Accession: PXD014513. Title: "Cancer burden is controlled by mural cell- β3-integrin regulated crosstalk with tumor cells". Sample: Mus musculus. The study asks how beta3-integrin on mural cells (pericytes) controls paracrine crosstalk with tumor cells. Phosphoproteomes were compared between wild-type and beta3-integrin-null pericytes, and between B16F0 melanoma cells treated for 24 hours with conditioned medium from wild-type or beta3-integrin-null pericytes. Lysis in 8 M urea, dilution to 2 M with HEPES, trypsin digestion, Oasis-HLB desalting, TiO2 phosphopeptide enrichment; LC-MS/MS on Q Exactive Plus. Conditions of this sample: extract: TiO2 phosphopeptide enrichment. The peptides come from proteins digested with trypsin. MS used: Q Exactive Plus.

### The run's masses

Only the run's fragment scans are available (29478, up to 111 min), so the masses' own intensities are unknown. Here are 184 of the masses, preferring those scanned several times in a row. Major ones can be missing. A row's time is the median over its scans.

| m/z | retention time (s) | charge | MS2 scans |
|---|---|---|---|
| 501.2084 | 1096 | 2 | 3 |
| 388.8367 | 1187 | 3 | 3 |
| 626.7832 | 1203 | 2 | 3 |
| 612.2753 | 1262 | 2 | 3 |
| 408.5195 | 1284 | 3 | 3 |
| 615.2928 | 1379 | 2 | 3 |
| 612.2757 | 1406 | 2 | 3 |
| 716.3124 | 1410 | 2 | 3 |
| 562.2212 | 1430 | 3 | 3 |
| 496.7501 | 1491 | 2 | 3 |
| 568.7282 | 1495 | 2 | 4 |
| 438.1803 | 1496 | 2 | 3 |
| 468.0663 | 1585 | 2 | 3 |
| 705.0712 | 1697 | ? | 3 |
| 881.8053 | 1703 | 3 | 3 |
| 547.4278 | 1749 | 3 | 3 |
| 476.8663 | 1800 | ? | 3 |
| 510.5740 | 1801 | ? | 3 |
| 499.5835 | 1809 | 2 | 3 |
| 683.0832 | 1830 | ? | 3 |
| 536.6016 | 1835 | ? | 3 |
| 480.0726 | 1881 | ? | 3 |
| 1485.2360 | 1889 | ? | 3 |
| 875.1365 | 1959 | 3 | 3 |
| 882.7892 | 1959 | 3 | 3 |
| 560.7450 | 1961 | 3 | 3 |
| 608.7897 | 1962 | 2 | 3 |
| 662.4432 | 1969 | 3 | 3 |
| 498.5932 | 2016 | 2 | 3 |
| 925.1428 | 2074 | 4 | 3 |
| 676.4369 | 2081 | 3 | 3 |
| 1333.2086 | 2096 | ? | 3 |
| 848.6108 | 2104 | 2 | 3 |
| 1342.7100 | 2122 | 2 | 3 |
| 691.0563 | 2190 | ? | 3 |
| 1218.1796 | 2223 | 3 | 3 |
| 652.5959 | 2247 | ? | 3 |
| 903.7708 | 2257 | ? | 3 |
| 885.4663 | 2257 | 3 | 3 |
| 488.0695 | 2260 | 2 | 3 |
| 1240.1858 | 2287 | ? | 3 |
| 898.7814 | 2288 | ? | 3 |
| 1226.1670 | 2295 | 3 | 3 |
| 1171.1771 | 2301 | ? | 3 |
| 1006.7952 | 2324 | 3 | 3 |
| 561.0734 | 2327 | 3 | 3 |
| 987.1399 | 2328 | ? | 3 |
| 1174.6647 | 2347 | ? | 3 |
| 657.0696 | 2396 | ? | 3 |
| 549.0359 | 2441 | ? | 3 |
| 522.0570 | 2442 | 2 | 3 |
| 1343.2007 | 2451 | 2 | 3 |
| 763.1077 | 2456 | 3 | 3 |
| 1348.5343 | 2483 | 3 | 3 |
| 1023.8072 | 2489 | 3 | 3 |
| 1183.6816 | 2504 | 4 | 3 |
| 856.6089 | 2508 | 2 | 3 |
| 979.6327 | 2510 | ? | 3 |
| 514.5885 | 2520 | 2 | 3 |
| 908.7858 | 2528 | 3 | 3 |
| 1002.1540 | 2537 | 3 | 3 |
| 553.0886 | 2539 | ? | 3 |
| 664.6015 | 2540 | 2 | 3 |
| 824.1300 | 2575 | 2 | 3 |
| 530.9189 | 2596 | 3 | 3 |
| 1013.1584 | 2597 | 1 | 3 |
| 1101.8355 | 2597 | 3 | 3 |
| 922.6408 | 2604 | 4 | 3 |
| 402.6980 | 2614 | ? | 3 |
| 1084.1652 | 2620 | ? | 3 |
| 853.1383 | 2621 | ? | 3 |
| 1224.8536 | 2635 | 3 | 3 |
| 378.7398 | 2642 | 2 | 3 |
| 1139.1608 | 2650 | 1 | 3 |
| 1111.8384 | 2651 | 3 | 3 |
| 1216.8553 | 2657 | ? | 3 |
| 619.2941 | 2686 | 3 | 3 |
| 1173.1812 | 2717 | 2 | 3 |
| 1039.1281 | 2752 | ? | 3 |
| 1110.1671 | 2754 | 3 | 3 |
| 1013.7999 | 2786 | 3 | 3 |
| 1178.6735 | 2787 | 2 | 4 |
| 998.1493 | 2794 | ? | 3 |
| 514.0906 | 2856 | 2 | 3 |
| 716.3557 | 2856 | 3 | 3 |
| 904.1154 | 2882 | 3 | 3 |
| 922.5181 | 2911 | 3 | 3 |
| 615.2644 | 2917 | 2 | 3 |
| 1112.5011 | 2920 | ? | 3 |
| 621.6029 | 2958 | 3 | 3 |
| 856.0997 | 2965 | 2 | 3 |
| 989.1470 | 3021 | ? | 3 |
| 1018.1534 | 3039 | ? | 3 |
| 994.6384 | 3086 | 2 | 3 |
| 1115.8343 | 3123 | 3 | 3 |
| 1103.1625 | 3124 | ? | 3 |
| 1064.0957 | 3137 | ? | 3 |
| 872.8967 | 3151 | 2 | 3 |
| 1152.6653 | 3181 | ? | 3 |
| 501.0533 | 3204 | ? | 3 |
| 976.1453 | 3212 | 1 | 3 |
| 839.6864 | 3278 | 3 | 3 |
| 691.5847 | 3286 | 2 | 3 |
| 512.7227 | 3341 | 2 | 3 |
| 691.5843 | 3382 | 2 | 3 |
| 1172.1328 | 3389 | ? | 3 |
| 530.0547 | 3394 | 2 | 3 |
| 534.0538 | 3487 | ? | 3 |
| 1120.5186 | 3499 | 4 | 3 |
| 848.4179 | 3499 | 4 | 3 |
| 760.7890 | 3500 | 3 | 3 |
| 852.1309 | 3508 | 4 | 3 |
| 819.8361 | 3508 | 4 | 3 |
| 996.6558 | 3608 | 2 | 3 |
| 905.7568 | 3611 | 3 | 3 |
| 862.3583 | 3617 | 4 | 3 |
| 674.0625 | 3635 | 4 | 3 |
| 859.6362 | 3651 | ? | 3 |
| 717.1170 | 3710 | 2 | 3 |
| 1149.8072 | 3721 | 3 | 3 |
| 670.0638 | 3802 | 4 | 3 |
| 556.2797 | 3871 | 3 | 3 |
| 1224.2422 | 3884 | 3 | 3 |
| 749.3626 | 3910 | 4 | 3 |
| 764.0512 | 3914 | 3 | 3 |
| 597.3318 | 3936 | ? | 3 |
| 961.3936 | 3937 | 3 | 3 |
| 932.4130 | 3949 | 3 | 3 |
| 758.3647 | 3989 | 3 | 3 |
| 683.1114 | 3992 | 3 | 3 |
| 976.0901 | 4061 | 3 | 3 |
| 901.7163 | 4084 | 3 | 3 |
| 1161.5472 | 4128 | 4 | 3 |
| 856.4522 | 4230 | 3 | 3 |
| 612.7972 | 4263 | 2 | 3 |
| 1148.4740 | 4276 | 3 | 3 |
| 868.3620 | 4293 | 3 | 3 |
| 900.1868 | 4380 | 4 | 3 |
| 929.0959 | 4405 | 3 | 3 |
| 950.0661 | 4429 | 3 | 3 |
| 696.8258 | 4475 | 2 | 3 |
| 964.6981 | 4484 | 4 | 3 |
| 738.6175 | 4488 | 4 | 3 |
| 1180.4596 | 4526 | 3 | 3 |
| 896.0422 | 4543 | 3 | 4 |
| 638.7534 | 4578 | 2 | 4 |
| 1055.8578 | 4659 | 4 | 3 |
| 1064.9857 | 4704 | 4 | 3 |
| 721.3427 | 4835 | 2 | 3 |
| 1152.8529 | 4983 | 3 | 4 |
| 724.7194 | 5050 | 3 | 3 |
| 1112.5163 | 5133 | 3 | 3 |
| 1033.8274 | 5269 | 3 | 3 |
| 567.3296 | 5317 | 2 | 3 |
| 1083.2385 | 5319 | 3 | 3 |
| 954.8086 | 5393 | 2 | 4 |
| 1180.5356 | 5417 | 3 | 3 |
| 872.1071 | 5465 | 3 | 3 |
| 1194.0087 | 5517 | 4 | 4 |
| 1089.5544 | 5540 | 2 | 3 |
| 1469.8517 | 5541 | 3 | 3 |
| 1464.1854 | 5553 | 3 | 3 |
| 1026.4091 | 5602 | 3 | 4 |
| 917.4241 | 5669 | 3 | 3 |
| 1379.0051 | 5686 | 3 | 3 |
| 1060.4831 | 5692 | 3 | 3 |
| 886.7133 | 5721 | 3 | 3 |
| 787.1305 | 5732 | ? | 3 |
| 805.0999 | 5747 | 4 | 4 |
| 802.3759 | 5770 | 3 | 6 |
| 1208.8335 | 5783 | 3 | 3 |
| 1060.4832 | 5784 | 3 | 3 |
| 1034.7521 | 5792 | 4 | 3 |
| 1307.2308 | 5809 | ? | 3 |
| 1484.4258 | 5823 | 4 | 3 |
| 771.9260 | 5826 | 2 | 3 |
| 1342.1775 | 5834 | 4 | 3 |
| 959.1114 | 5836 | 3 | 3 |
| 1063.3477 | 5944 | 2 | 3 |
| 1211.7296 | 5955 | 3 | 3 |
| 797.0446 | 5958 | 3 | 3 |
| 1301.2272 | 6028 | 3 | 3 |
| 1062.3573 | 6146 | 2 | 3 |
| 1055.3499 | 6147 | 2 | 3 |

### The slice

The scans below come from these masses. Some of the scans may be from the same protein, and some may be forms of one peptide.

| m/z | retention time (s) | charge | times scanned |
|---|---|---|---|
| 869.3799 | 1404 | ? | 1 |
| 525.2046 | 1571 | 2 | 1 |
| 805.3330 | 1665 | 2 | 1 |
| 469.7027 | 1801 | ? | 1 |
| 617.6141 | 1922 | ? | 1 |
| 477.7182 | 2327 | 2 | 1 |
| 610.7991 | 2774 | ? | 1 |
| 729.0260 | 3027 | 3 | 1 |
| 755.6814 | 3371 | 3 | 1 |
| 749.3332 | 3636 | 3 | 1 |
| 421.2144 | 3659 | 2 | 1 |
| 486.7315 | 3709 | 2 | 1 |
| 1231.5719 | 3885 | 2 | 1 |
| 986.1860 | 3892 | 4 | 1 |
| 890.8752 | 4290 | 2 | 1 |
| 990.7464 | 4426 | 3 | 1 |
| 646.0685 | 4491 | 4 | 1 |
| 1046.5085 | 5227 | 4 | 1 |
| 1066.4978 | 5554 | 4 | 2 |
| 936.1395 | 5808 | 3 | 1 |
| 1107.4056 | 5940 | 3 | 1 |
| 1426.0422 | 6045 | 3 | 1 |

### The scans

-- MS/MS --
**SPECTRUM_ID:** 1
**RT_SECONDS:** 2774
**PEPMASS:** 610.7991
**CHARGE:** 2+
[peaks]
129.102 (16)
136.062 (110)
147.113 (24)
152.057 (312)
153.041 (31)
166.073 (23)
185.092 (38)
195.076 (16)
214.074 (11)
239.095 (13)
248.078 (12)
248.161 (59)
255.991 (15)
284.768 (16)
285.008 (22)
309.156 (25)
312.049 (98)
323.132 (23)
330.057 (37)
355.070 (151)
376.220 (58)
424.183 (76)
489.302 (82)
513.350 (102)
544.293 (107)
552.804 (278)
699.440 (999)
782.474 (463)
Likeliest peptide: DPQT(ph)PILQTK
Certainty: very strong
Source protein: Targeting protein for Xklp2 (Tpx2, A2APB8)
Peak labels:
| m/z | ion |
|---|---|
| 129.102 | y1-H2O |
| 147.113 | y1 |
| 185.092 | a2 |
| 195.076 | b2-H2O |
| 248.161 | y2 |
| 323.132 | b3-H2O |
| 376.220 | y3 |
| 424.183 | b4-H3PO4 |
| 489.302 | y4 |
| 699.440 | y6 |
| 782.474 | y7-H3PO4 |

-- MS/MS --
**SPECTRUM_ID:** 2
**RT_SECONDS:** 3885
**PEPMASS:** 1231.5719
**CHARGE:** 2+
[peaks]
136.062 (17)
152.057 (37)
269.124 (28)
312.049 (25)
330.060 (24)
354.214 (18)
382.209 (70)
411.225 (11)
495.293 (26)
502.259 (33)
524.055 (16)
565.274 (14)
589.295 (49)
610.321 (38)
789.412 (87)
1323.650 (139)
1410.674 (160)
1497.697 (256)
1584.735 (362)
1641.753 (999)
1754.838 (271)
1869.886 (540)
Likeliest peptide: AQS(ph)LIDLGSSSSTSSTASLSGNSPK
Certainty: very strong
Source protein: Intersectin-2 (Itsn2, Q9Z0R6)
Peak labels:
| m/z | ion |
|---|---|
| 269.124 | b3-H3PO4 |
| 382.209 | b4-H3PO4 |
| 495.293 | b5-H3PO4 |
| 502.259 | y5 |
| 589.295 | y6 |
| 610.321 | b6-H3PO4 |
| 789.412 | y8 |
| 1323.650 | y14 |
| 1410.674 | y15 |
| 1497.697 | y16 |
| 1584.735 | y17 |
| 1641.753 | y18 |
| 1754.838 | y19 |
| 1869.886 | y20 |

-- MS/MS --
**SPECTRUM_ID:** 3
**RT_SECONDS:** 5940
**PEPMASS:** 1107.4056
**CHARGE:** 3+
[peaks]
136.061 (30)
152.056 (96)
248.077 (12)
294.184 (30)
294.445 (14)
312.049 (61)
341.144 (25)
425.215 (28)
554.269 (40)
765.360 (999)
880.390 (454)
Likeliest peptide: WEGGDSNSDDYDLESDMS(ph)NGWDPNEMFK
Certainty: very weak
Lower-ranked matches: WEGGDS(ph)NSDDYDLESDMSNGWDPNEMFK [very weak]; WEGGDSNSDDYDLES(ph)DMSNGWDPNEMFK [very weak]; WEGGDSNS(ph)DDYDLESDMSNGWDPNEMFK [very weak]
Source protein: Ataxin-2-like protein (Atxn2l, Q7TQH0), if the peptide is right
Peak labels under the best match:
| m/z | ion |
|---|---|
| 294.184 | y2 |
| 341.144 | int(PNE) |
| 425.215 | y3 |
| 554.269 | y4 |
| 765.360 | y6 |
| 880.390 | y7 |

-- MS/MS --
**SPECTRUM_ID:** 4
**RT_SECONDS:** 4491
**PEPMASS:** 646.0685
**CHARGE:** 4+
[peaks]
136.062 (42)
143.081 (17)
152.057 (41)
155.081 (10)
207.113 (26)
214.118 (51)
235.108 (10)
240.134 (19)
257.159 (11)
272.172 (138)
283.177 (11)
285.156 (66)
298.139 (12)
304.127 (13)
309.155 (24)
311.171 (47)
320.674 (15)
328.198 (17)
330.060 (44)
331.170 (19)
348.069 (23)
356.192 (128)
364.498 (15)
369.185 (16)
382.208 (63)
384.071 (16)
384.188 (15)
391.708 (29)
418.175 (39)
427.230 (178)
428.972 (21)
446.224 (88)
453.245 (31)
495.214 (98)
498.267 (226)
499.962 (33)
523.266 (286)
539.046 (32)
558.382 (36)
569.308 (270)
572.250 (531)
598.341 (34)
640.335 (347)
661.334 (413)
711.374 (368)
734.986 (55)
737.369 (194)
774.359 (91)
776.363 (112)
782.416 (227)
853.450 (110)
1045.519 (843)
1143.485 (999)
Likeliest peptide: AAAAAAAAAAAAASVGGTIPGPGPGGGQS(ph)PR
Certainty: very strong
Source protein: Putative Polycomb group protein ASXL2 (Asxl2, Q8BZ32)
Peak labels:
| m/z | ion |
|---|---|
| 143.081 | b2 |
| 155.081 | int(PG) |
| 214.118 | b3 |
| 257.159 | a4 |
| 272.172 | y2 |
| 285.156 | b4 |
| 309.155 | int(PGPG) |
| 328.198 | a5 |
| 356.192 | b5 |
| 369.185 | y8-H3PO4++ |
| 418.175 | y8++ |
| 427.230 | b6 |
| 446.224 | y10-H3PO4++ |
| 495.214 | y10++ |
| 498.267 | b7 |
| 523.266 | y12-H3PO4++ |
| 569.308 | b8 |
| 572.250 | y12++ |
| 640.335 | b9 |
| 711.374 | b10 |
| 737.369 | y8-H3PO4 |
| 782.416 | b11 |
| 853.450 | b12 |
| 1045.519 | y12-H3PO4 |
| 1143.485 | y12 |

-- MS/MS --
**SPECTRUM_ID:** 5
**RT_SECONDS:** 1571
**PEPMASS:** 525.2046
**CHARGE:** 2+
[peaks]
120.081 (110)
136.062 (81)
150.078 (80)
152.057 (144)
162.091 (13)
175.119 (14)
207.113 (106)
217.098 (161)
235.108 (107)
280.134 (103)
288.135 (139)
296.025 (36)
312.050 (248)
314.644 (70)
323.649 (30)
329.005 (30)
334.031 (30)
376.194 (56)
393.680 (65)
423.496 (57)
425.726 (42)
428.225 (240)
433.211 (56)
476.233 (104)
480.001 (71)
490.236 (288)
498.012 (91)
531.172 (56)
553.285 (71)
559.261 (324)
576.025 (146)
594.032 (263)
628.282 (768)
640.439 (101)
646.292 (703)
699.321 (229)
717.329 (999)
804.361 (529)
Likeliest peptide: FSASS(ph)GGGGSR
Certainty: very strong
Source protein: Eukaryotic translation initiation factor 4 gamma 2 (Eif4g2, Q62448)
Peak labels:
| m/z | ion |
|---|---|
| 120.081 | immonium F |
| 175.119 | y1 |
| 207.113 | a2 |
| 217.098 | b2-H2O |
| 235.108 | b2 |
| 280.134 | y7-H3PO4++ |
| 288.135 | b3-H2O |
| 323.649 | y8-H3PO4++ |
| 376.194 | y4 |
| 433.211 | y5 |
| 490.236 | y6 |
| 559.261 | y7-H3PO4 |
| 646.292 | y8-H3PO4 |
| 717.329 | y9-H3PO4 |
| 804.361 | y10-H3PO4 |

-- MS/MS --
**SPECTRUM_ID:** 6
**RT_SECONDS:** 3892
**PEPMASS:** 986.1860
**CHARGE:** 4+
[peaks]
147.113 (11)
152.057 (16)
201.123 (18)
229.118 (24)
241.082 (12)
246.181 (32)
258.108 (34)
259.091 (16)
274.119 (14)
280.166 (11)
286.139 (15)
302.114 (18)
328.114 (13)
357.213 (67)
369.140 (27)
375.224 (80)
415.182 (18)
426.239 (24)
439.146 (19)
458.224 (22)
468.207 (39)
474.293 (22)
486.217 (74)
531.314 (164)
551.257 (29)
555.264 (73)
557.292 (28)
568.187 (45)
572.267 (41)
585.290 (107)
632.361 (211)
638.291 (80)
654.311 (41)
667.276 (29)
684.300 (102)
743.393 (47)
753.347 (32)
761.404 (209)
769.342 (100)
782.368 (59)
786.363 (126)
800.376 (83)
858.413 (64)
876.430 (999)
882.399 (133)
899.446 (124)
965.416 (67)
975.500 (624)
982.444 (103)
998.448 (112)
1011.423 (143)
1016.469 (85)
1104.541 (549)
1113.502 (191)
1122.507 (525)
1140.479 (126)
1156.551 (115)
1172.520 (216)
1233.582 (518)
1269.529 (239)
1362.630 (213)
Likeliest peptide: no reliable match

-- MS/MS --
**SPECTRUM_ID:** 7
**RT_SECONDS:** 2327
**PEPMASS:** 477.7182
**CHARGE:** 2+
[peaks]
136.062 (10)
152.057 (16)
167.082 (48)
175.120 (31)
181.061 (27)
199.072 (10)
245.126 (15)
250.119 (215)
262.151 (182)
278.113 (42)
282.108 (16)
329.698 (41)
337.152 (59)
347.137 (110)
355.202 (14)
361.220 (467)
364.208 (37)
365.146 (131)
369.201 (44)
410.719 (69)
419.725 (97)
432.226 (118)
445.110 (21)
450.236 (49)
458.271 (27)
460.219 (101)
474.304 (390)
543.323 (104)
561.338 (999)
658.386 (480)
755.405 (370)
Likeliest peptide: ES(ph)PSLVSR
Certainty: very strong
Source protein: Ataxin-2-like protein (Atxn2l, Q7TQH0)
Peak labels:
| m/z | ion |
|---|---|
| 175.120 | y1 |
| 199.072 | b2-H3PO4 |
| 245.126 | y2-NH3 |
| 262.151 | y2 |
| 329.698 | y6++ |
| 361.220 | y3 |
| 364.208 | y7-H3PO4++ |
| 474.304 | y4 |
| 543.323 | y5-H2O |
| 561.338 | y5 |
| 658.386 | y6 |

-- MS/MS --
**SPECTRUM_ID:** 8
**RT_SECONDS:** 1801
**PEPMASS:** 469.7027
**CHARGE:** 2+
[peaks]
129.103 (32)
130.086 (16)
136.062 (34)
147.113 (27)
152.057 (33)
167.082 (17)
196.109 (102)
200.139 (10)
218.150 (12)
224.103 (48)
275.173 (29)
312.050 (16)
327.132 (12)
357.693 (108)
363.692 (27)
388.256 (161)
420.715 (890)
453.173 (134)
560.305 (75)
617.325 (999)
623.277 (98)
Likeliest peptide: GS(ph)PGGDLGAK
Certainty: very strong
Source protein: Glycylpeptide N-tetradecanoyltransferase 2 (Nmt2, O70311)
Peak labels:
| m/z | ion |
|---|---|
| 129.103 | y1-H2O |
| 130.086 | y1-NH3 |
| 147.113 | y1 |
| 200.139 | y2-H2O |
| 218.150 | y2 |
| 224.103 | b3-H3PO4 |
| 275.173 | y3 |
| 327.132 | int(PGGD) |
| 357.693 | y8++ |
| 388.256 | y4 |
| 420.715 | precursor-H3PO4++ |
| 453.173 | b6-H3PO4 |
| 560.305 | y6 |
| 617.325 | y7 |
| 623.277 | b8-H3PO4 |

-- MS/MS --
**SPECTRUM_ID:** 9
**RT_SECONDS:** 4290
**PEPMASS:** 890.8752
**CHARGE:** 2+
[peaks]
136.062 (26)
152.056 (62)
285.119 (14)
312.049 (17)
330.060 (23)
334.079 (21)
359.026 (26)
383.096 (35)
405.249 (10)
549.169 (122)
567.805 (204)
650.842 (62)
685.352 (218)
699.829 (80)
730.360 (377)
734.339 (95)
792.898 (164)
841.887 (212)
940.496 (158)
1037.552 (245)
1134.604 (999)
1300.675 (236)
Likeliest peptide: SQS(ph)PS(ph)PPPLPEDLEK
Certainty: moderate
Lower-ranked matches: S(ph)QSPS(ph)PPPLPEDLEK [very weak]
Source protein: Apoptotic chromatin condensation inducer in the nucleus (Acin1, Q9JIX8)
Peak labels under the best match:
| m/z | ion |
|---|---|
| 285.119 | b3-H3PO4 |
| 383.096 | b3 |
| 405.249 | int(PPPL) |
| 549.169 | b5-H3PO4 |
| 567.805 | y10++ |
| 650.842 | y12-H3PO4++ |
| 699.829 | y12++ |
| 730.360 | y6 |
| 734.339 | y13-H3PO4++ |
| 841.887 | precursor-H3PO4++ |
| 940.496 | y8 |
| 1037.552 | y9 |
| 1134.604 | y10 |
| 1300.675 | y12-H3PO4 |

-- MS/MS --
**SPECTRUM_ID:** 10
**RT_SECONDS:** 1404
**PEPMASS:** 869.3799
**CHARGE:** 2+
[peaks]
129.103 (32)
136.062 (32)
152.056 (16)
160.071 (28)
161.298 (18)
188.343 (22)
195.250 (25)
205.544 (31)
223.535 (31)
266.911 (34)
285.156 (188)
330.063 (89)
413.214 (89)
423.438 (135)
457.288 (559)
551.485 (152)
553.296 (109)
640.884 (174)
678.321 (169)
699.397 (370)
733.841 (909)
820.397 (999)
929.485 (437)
Likeliest peptide: GVQAGNS(ph)DTEGGQPGRK
Certainty: strong
Source protein: Apoptotic chromatin condensation inducer in the nucleus (Acin1, Q9JIX8)
Peak labels:
| m/z | ion |
|---|---|
| 129.103 | a2 |
| 285.156 | b3 |
| 413.214 | b5 |
| 457.288 | y4 |
| 678.321 | y14-H3PO4++ |
| 699.397 | y7 |
| 820.397 | precursor-H3PO4++ |
| 929.485 | y9 |

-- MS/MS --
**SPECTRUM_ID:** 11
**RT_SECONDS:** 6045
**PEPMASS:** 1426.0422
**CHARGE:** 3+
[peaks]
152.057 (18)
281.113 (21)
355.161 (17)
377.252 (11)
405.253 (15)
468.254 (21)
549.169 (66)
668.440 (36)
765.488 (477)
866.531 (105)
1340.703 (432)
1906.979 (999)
Likeliest peptide: SQS(ph)PS(ph)PPPLPEDLEKAPVVLQPEQIVSEEETPPPLLTK
Certainty: weak
Lower-ranked matches: S(ph)QSPS(ph)PPPLPEDLEKAPVVLQPEQIVSEEETPPPLLTK [very weak]; S(ph)QS(ph)PSPPPLPEDLEKAPVVLQPEQIVSEEETPPPLLTK [very weak]
Source protein: Apoptotic chromatin condensation inducer in the nucleus (Acin1, Q9JIX8), if the peptide is right
Peak labels under the best match:
| m/z | ion |
|---|---|
| 355.161 | int(QPE) |
| 405.253 | int(PPPL) |
| 549.169 | b5-H3PO4 |
| 668.440 | y6 |
| 765.488 | y7 |
| 866.531 | y8 |
| 1340.703 | y12 |
| 1906.979 | y17 |

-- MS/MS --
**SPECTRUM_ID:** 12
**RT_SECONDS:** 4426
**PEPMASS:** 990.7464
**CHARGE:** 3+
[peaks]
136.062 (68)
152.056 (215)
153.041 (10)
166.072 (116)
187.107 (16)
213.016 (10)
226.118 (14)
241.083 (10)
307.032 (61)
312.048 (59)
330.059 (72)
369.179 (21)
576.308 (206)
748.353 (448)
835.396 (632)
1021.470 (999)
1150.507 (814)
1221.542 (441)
Likeliest peptide: DVAGPQSESDLEES(ph)GPAAEWSGDGSGSLR
Certainty: very weak
Lower-ranked matches: DVAGPQS(ph)ESDLEESGPAAEWSGDGSGSLR [very weak]; DVAGPQSES(ph)DLEESGPAAEWSGDGSGSLR [very weak]
Source protein: Kinesin light chain (Klc2, Q91YS4), if the peptide is right
Peak labels under the best match:
| m/z | ion |
|---|---|
| 187.107 | a2 |
| 226.118 | int(PQ) |
| 576.308 | y6 |
| 748.353 | y8 |
| 835.396 | y9 |
| 1021.470 | y10 |
| 1150.507 | y11 |
| 1221.542 | y12 |

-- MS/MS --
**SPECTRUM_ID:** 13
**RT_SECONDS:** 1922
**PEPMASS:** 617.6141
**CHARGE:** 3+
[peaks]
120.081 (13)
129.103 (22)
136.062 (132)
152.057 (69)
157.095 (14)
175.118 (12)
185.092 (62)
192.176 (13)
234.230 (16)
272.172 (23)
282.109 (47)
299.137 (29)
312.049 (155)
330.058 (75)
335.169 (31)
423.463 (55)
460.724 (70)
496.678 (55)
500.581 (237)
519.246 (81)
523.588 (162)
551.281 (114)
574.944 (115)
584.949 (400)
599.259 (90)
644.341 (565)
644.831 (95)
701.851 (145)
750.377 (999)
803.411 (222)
Likeliest peptide: SPS(ph)PDSVASRPQSSPGSK
Certainty: moderate
Lower-ranked matches: S(ph)PSPDSVASRPQSSPGSK [very weak]
Source protein: Apoptotic chromatin condensation inducer in the nucleus (Acin1, Q9JIX8)
Peak labels under the best match:
| m/z | ion |
|---|---|
| 129.103 | y1-H2O |
| 157.095 | a2 |
| 185.092 | b2 |
| 551.281 | y11++ |
| 584.949 | precursor-H3PO4+++ |
| 644.341 | y13++ |
| 701.851 | y14++ |
| 750.377 | y15++ |

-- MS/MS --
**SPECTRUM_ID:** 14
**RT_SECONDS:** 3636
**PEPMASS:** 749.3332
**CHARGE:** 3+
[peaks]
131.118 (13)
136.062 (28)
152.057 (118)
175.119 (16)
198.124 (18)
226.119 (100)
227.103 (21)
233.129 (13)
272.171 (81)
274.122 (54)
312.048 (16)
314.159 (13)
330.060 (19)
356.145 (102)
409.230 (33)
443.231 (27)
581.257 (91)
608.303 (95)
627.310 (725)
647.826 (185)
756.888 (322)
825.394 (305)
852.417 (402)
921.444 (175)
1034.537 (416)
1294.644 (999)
Likeliest peptide: LC(cam)PQPEEPYLS(ph)PQPEEPR
Certainty: very strong
Source protein: Histone-lysine N-methyltransferase 2D (Kmt2d, Q6PDK2)
Peak labels:
| m/z | ion |
|---|---|
| 175.119 | y1 |
| 198.124 | int(PQ-CO) |
| 226.119 | int(PQ) |
| 227.103 | int(PE) |
| 272.171 | y2 |
| 274.122 | b2 |
| 314.159 | y5++ |
| 356.145 | int(PEE) |
| 581.257 | int(PQPEE) |
| 627.310 | y5 |
| 647.826 | y11-H3PO4++ |
| 825.394 | y14-H3PO4++ |
| 852.417 | y7 |
| 921.444 | y8-H3PO4 |
| 1294.644 | y11-H3PO4 |

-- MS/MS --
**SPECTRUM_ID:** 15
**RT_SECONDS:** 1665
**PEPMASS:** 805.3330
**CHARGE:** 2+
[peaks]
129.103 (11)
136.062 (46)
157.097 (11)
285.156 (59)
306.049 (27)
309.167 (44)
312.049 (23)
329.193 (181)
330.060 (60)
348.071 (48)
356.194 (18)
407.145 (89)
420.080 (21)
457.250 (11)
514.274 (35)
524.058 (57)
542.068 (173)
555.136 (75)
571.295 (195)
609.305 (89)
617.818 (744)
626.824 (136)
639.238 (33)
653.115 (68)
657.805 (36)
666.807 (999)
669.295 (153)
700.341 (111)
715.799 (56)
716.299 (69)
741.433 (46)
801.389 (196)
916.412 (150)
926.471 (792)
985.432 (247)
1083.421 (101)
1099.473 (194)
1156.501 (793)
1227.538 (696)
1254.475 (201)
Against scan 10, the neutral mass is about 128.09 Da lighter. Shared peaks include scan 10's b3. Shifted by that mass: that scan's y4 to 329.193 (y3 here), y7 to 571.295 (y6 here), y9 to 801.389 (y8 here).
Likeliest peptide: GVQAGNS(ph)DTEGGQPGR
Certainty: very strong
Source protein: Apoptotic chromatin condensation inducer in the nucleus (Acin1, Q9JIX8)
Peak labels:
| m/z | ion |
|---|---|
| 129.103 | a2 |
| 157.097 | b2 |
| 285.156 | b3 |
| 329.193 | y3 |
| 356.194 | b4 |
| 457.250 | y4 |
| 514.274 | y5 |
| 571.295 | y6 |
| 700.341 | y7 |
| 801.389 | y8 |
| 916.412 | y9 |
| 985.432 | y10-H3PO4 |
| 1083.421 | y10 |
| 1099.473 | y11-H3PO4 |
| 1156.501 | y12-H3PO4 |
| 1227.538 | y13-H3PO4 |
| 1254.475 | y12 |

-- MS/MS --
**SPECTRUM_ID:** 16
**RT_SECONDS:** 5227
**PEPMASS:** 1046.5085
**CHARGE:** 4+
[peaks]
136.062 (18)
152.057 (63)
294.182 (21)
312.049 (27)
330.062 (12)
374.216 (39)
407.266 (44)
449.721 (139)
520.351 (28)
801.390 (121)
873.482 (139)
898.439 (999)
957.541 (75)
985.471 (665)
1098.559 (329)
Likeliest peptide: EASS(ph)PPTHIQLQEEMEPVEGPAPPVLIQLSPPNTDAGAR
Certainty: weak
Lower-ranked matches: EAS(ph)SPPTHIQLQEEMEPVEGPAPPVLIQLSPPNTDAGAR [very weak]; EASSPPT(ph)HIQLQEEMEPVEGPAPPVLIQLSPPNTDAGAR [very weak]
Source protein: Apoptotic chromatin condensation inducer in the nucleus (Acin1, Q9JIX8), if the peptide is right
Peak labels under the best match:
| m/z | ion |
|---|---|
| 294.182 | int(PPV) |
| 374.216 | y4 |
| 407.266 | int(PPVL) |
| 449.721 | y9++ |
| 520.351 | int(PPVLI) |
| 801.390 | y8 |
| 873.482 | y17++ |
| 898.439 | y9 |
| 985.471 | y10 |
| 1098.559 | y11 |

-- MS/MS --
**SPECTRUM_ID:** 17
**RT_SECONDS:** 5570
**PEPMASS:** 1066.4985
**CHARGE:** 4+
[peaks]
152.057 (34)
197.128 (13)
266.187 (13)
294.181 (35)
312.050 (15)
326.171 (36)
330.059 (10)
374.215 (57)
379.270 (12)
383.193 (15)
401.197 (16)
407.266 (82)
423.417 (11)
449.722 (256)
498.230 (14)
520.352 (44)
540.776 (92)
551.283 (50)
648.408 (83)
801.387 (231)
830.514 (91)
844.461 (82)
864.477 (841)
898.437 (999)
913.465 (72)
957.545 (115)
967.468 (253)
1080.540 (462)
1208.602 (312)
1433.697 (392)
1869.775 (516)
Likeliest peptide: EASS(ph)PPTHIQLQEEMEPVEGPAPPVLIQLS(ph)PPNTDAGAR
Certainty: weak
Lower-ranked matches: EAS(ph)SPPTHIQLQEEMEPVEGPAPPVLIQLS(ph)PPNTDAGAR [very weak]
Source protein: Apoptotic chromatin condensation inducer in the nucleus (Acin1, Q9JIX8), if the peptide is right
Peak labels under the best match:
| m/z | ion |
|---|---|
| 197.128 | int(PV) |
| 294.181 | int(PPV) |
| 326.171 | int(EPV) |
| 374.215 | y4 |
| 383.193 | int(PVEG) |
| 401.197 | y8++ |
| 407.266 | int(PPVL) |
| 449.722 | y9++ |
| 520.352 | int(PPVLI) |
| 540.776 | y11-H3PO4++ |
| 551.283 | int(PVEGPA) |
| 648.408 | int(PPVLIQ) |
| 801.387 | y8 |
| 864.477 | y17-H3PO4++ |
| 898.437 | y9 |
| 913.465 | y17++ |
| 967.468 | y10-H3PO4 |
| 1080.540 | y11-H3PO4 |
| 1208.602 | y12-H3PO4 |
| 1869.775 | b16-H2O |

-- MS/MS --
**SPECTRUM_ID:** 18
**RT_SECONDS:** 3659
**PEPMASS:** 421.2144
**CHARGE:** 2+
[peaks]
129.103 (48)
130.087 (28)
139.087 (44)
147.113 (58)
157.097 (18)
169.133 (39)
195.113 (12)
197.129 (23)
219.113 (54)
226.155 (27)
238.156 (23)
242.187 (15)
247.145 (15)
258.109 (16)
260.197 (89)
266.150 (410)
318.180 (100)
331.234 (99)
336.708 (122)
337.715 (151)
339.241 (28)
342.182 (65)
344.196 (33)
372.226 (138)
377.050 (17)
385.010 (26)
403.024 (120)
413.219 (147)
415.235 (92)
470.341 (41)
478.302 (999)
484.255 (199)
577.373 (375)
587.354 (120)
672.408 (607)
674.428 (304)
Likeliest peptide: S(ph)PVFALK
Certainty: very strong
Source protein: Targeting protein for Xklp2 (Tpx2, A2APB8)
Peak labels:
| m/z | ion |
|---|---|
| 129.103 | y1-H2O |
| 130.087 | y1-NH3 |
| 147.113 | y1 |
| 169.133 | int(PV-CO) |
| 197.129 | int(PV) |
| 219.113 | int(FA) |
| 242.187 | y2-H2O |
| 247.145 | int(VF) |
| 260.197 | y2 |
| 266.150 | b3-H3PO4 |
| 318.180 | int(VFA) |
| 331.234 | y3 |
| 337.715 | y6++ |
| 344.196 | int(PVF) |
| 372.226 | precursor-H3PO4++ |
| 413.219 | b4-H3PO4 |
| 415.235 | int(PVFA) |
| 478.302 | y4 |
| 484.255 | b5-H3PO4 |
| 577.373 | y5 |
| 674.428 | y6 |

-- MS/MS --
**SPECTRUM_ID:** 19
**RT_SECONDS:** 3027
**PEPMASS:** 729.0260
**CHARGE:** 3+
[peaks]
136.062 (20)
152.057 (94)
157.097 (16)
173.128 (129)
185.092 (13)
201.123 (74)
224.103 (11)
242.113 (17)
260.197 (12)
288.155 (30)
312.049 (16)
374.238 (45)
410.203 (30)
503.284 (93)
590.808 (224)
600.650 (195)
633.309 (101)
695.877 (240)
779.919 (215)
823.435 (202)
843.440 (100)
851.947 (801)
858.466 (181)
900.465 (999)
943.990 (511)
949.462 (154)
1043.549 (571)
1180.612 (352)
Likeliest peptide: TVSPGSVS(ph)PIHGQGQAVENLK
Certainty: strong
Source protein: Intersectin-2 (Itsn2, Q9Z0R6)
Peak labels:
| m/z | ion |
|---|---|
| 157.097 | int(SP-CO) |
| 173.128 | a2 |
| 185.092 | int(SP) |
| 201.123 | b2 |
| 224.103 | int(SPG-H2O) |
| 242.113 | int(SPG) |
| 260.197 | y2 |
| 288.155 | b3 |
| 374.238 | y3 |
| 503.284 | y4 |
| 590.808 | y11++ |
| 633.309 | y18+++ |
| 695.877 | y13++ |
| 779.919 | y15-H3PO4++ |
| 823.435 | y16-H3PO4++ |
| 851.947 | y17-H3PO4++ |
| 858.466 | y8 |
| 900.465 | y18-H3PO4++ |
| 943.990 | y19-H3PO4++ |
| 949.462 | y18++ |
| 1043.549 | y10 |
| 1180.612 | y11 |

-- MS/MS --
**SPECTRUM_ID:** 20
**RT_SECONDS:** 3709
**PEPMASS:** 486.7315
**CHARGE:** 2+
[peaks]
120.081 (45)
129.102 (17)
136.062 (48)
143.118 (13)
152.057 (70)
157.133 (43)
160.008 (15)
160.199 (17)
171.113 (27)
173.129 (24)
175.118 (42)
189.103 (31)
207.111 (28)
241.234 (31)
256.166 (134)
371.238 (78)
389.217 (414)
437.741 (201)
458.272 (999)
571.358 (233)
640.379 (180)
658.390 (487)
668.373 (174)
Likeliest peptide: S(ph)FSISPVR
Certainty: very strong
Source protein: Protein SON (Son, Q9QX47)
Peak labels:
| m/z | ion |
|---|---|
| 120.081 | immonium F |
| 175.118 | y1 |
| 371.238 | y3 |
| 437.741 | precursor-H3PO4++ |
| 458.272 | y4 |
| 571.358 | y5 |
| 640.379 | y6-H2O |
| 658.390 | y6 |

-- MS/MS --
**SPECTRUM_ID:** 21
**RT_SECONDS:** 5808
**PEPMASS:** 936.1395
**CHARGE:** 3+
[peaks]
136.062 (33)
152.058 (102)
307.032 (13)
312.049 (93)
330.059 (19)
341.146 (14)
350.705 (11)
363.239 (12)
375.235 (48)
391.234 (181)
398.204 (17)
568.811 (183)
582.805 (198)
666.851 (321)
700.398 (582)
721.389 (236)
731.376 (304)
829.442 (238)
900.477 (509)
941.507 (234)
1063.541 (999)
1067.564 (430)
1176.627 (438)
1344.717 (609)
Likeliest peptide: TVPPPVPQDPLGS(ph)PPALYAEPLDSLR
Certainty: moderate
Lower-ranked matches: T(ph)VPPPVPQDPLGSPPALYAEPLDSLR [very weak]
Source protein: Docking protein 1 (Dok1, P97465)
Peak labels under the best match:
| m/z | ion |
|---|---|
| 341.146 | int(PQD) |
| 350.705 | y6++ |
| 375.235 | y3 |
| 391.234 | int(VPPP) |
| 700.398 | y6 |
| 721.389 | y13++ |
| 829.442 | y7 |
| 900.477 | y8 |
| 1063.541 | y9 |
| 1176.627 | y10 |
| 1344.717 | y12 |

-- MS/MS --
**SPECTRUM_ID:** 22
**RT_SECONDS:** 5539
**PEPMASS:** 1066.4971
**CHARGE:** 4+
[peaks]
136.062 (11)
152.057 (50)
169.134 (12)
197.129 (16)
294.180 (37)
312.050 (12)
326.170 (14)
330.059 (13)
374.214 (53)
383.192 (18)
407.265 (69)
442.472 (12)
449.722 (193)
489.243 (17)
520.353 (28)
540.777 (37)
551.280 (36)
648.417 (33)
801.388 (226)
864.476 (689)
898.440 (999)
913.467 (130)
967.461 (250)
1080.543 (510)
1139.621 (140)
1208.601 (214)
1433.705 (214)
Likeliest peptide: EASS(ph)PPTHIQLQEEMEPVEGPAPPVLIQLS(ph)PPNTDAGAR
Certainty: weak
Lower-ranked matches: EAS(ph)SPPTHIQLQEEMEPVEGPAPPVLIQLS(ph)PPNTDAGAR [very weak]
Source protein: Apoptotic chromatin condensation inducer in the nucleus (Acin1, Q9JIX8), if the peptide is right
Peak labels under the best match:
| m/z | ion |
|---|---|
| 169.134 | int(PV-CO) |
| 197.129 | int(PV) |
| 294.180 | int(PPV) |
| 326.170 | int(EPV) |
| 374.214 | y4 |
| 383.192 | int(PVEG) |
| 407.265 | int(PPVL) |
| 449.722 | y9++ |
| 489.243 | y5 |
| 520.353 | int(PPVLI) |
| 540.777 | y11-H3PO4++ |
| 551.280 | int(PVEGPA) |
| 801.388 | y8 |
| 864.476 | y17-H3PO4++ |
| 898.440 | y9 |
| 913.467 | y17++ |
| 967.461 | y10-H3PO4 |
| 1080.543 | y11-H3PO4 |
| 1139.621 | y23-H3PO4++ |
| 1208.601 | y12-H3PO4 |

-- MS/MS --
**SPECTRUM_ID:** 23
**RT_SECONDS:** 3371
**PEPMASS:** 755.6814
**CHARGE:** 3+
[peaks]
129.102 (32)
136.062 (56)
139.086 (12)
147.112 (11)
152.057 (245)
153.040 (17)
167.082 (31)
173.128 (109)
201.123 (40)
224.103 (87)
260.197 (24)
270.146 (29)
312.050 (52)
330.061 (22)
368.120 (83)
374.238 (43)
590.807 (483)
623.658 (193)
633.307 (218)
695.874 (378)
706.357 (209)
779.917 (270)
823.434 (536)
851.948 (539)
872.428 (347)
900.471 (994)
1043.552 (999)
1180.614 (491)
Compared with scan 19, the neutral mass is about 79.97 Da heavier. Recurring here: that scan's b2, y2, y3, y10, y11, y11++, y13++ and y18+++. Shifted by that mass: that scan's b3 to 368.120.
Likeliest peptide: TVS(ph)PGSVS(ph)PIHGQGQAVENLK
Certainty: strong
Source protein: Intersectin-2 (Itsn2, Q9Z0R6)
Peak labels:
| m/z | ion |
|---|---|
| 129.102 | y1-H2O |
| 147.112 | y1 |
| 173.128 | a2 |
| 201.123 | b2 |
| 260.197 | y2 |
| 270.146 | b3-H3PO4 |
| 368.120 | b3 |
| 374.238 | y3 |
| 590.807 | y11++ |
| 633.307 | y18+++ |
| 695.874 | y13++ |
| 779.917 | y15-H3PO4++ |
| 823.434 | y16-H3PO4++ |
| 851.948 | y17-H3PO4++ |
| 872.428 | y16++ |
| 900.471 | y18-H3PO4++ |
| 1043.552 | y10 |
| 1180.614 | y11 |

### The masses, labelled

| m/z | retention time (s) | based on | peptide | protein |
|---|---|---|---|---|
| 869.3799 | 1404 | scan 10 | GVQAGNS(ph)DTEGGQPGRK | Acin1 |
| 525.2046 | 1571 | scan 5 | FSASS(ph)GGGGSR | Eif4g2 |
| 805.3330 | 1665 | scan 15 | GVQAGNS(ph)DTEGGQPGR | Acin1 |
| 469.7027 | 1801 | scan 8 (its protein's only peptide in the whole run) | GS(ph)PGGDLGAK | Nmt2 (rests on one peptide) |
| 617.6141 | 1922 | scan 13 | SPS(ph)PDSVASRPQSSPGSK (site uncertain) | Acin1 |
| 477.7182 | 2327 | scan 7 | ES(ph)PSLVSR | Atxn2l |
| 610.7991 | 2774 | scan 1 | DPQT(ph)PILQTK | Tpx2 |
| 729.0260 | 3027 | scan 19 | TVSPGSVS(ph)PIHGQGQAVENLK | Itsn2 |
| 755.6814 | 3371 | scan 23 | TVS(ph)PGSVS(ph)PIHGQGQAVENLK | Itsn2 |
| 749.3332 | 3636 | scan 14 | LC(cam)PQPEEPYLS(ph)PQPEEPR | Kmt2d |
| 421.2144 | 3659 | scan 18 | S(ph)PVFALK | Tpx2 |
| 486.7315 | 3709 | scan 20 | S(ph)FSISPVR | Son |
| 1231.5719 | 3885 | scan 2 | AQS(ph)LIDLGSSSSTSSTASLSGNSPK | Itsn2 |
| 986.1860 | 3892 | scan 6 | unknown | - |
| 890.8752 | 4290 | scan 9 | SQS(ph)PS(ph)PPPLPEDLEK (site uncertain) | Acin1 |
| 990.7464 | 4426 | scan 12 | DVAGPQSESDLEES(ph)GPAAEWSGDGSGSLR (only a guess) | Klc2, if the peptide is right |
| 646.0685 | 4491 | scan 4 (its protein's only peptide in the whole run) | AAAAAAAAAAAAASVGGTIPGPGPGGGQS(ph)PR | Asxl2 (rests on one peptide) |
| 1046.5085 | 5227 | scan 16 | EASS(ph)PPTHIQLQEEMEPVEGPAPPVLIQLSPPNTDAGAR (only a guess) | Acin1, if the peptide is right |
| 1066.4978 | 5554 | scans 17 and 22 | EASS(ph)PPTHIQLQEEMEPVEGPAPPVLIQLS(ph)PPNTDAGAR (only a guess) | Acin1, if the peptide is right |
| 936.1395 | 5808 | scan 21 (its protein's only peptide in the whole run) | TVPPPVPQDPLGS(ph)PPALYAEPLDSLR (site uncertain) | Dok1 (rests on one peptide) |
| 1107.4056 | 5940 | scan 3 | WEGGDSNSDDYDLESDMS(ph)NGWDPNEMFK (only a guess) | Atxn2l, if the peptide is right |
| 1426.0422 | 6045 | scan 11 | SQS(ph)PS(ph)PPPLPEDLEKAPVVLQPEQIVSEEETPPPLLTK (only a guess) | Acin1, if the peptide is right |

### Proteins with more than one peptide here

- Scans 1 and 18: 2 peptides of Targeting protein for Xklp2 (Tpx2, A2APB8). These scans cover residues 366-375 and 486-492 of its 745 residues.
- Scans 2, 19 and 23: 2 peptides of Intersectin-2 (Itsn2, Q9Z0R6). These scans cover residues 209-233 and 836-856 of its 1659 residues.
- Scans 9, 10, 13 and 15: 4 peptides of Apoptotic chromatin condensation inducer in the nucleus (Acin1, Q9JIX8). These scans cover residues 387-401, 593-610 and 832-848 of its 1338 residues. Scans 11, 16, 17 and 22 may belong here too.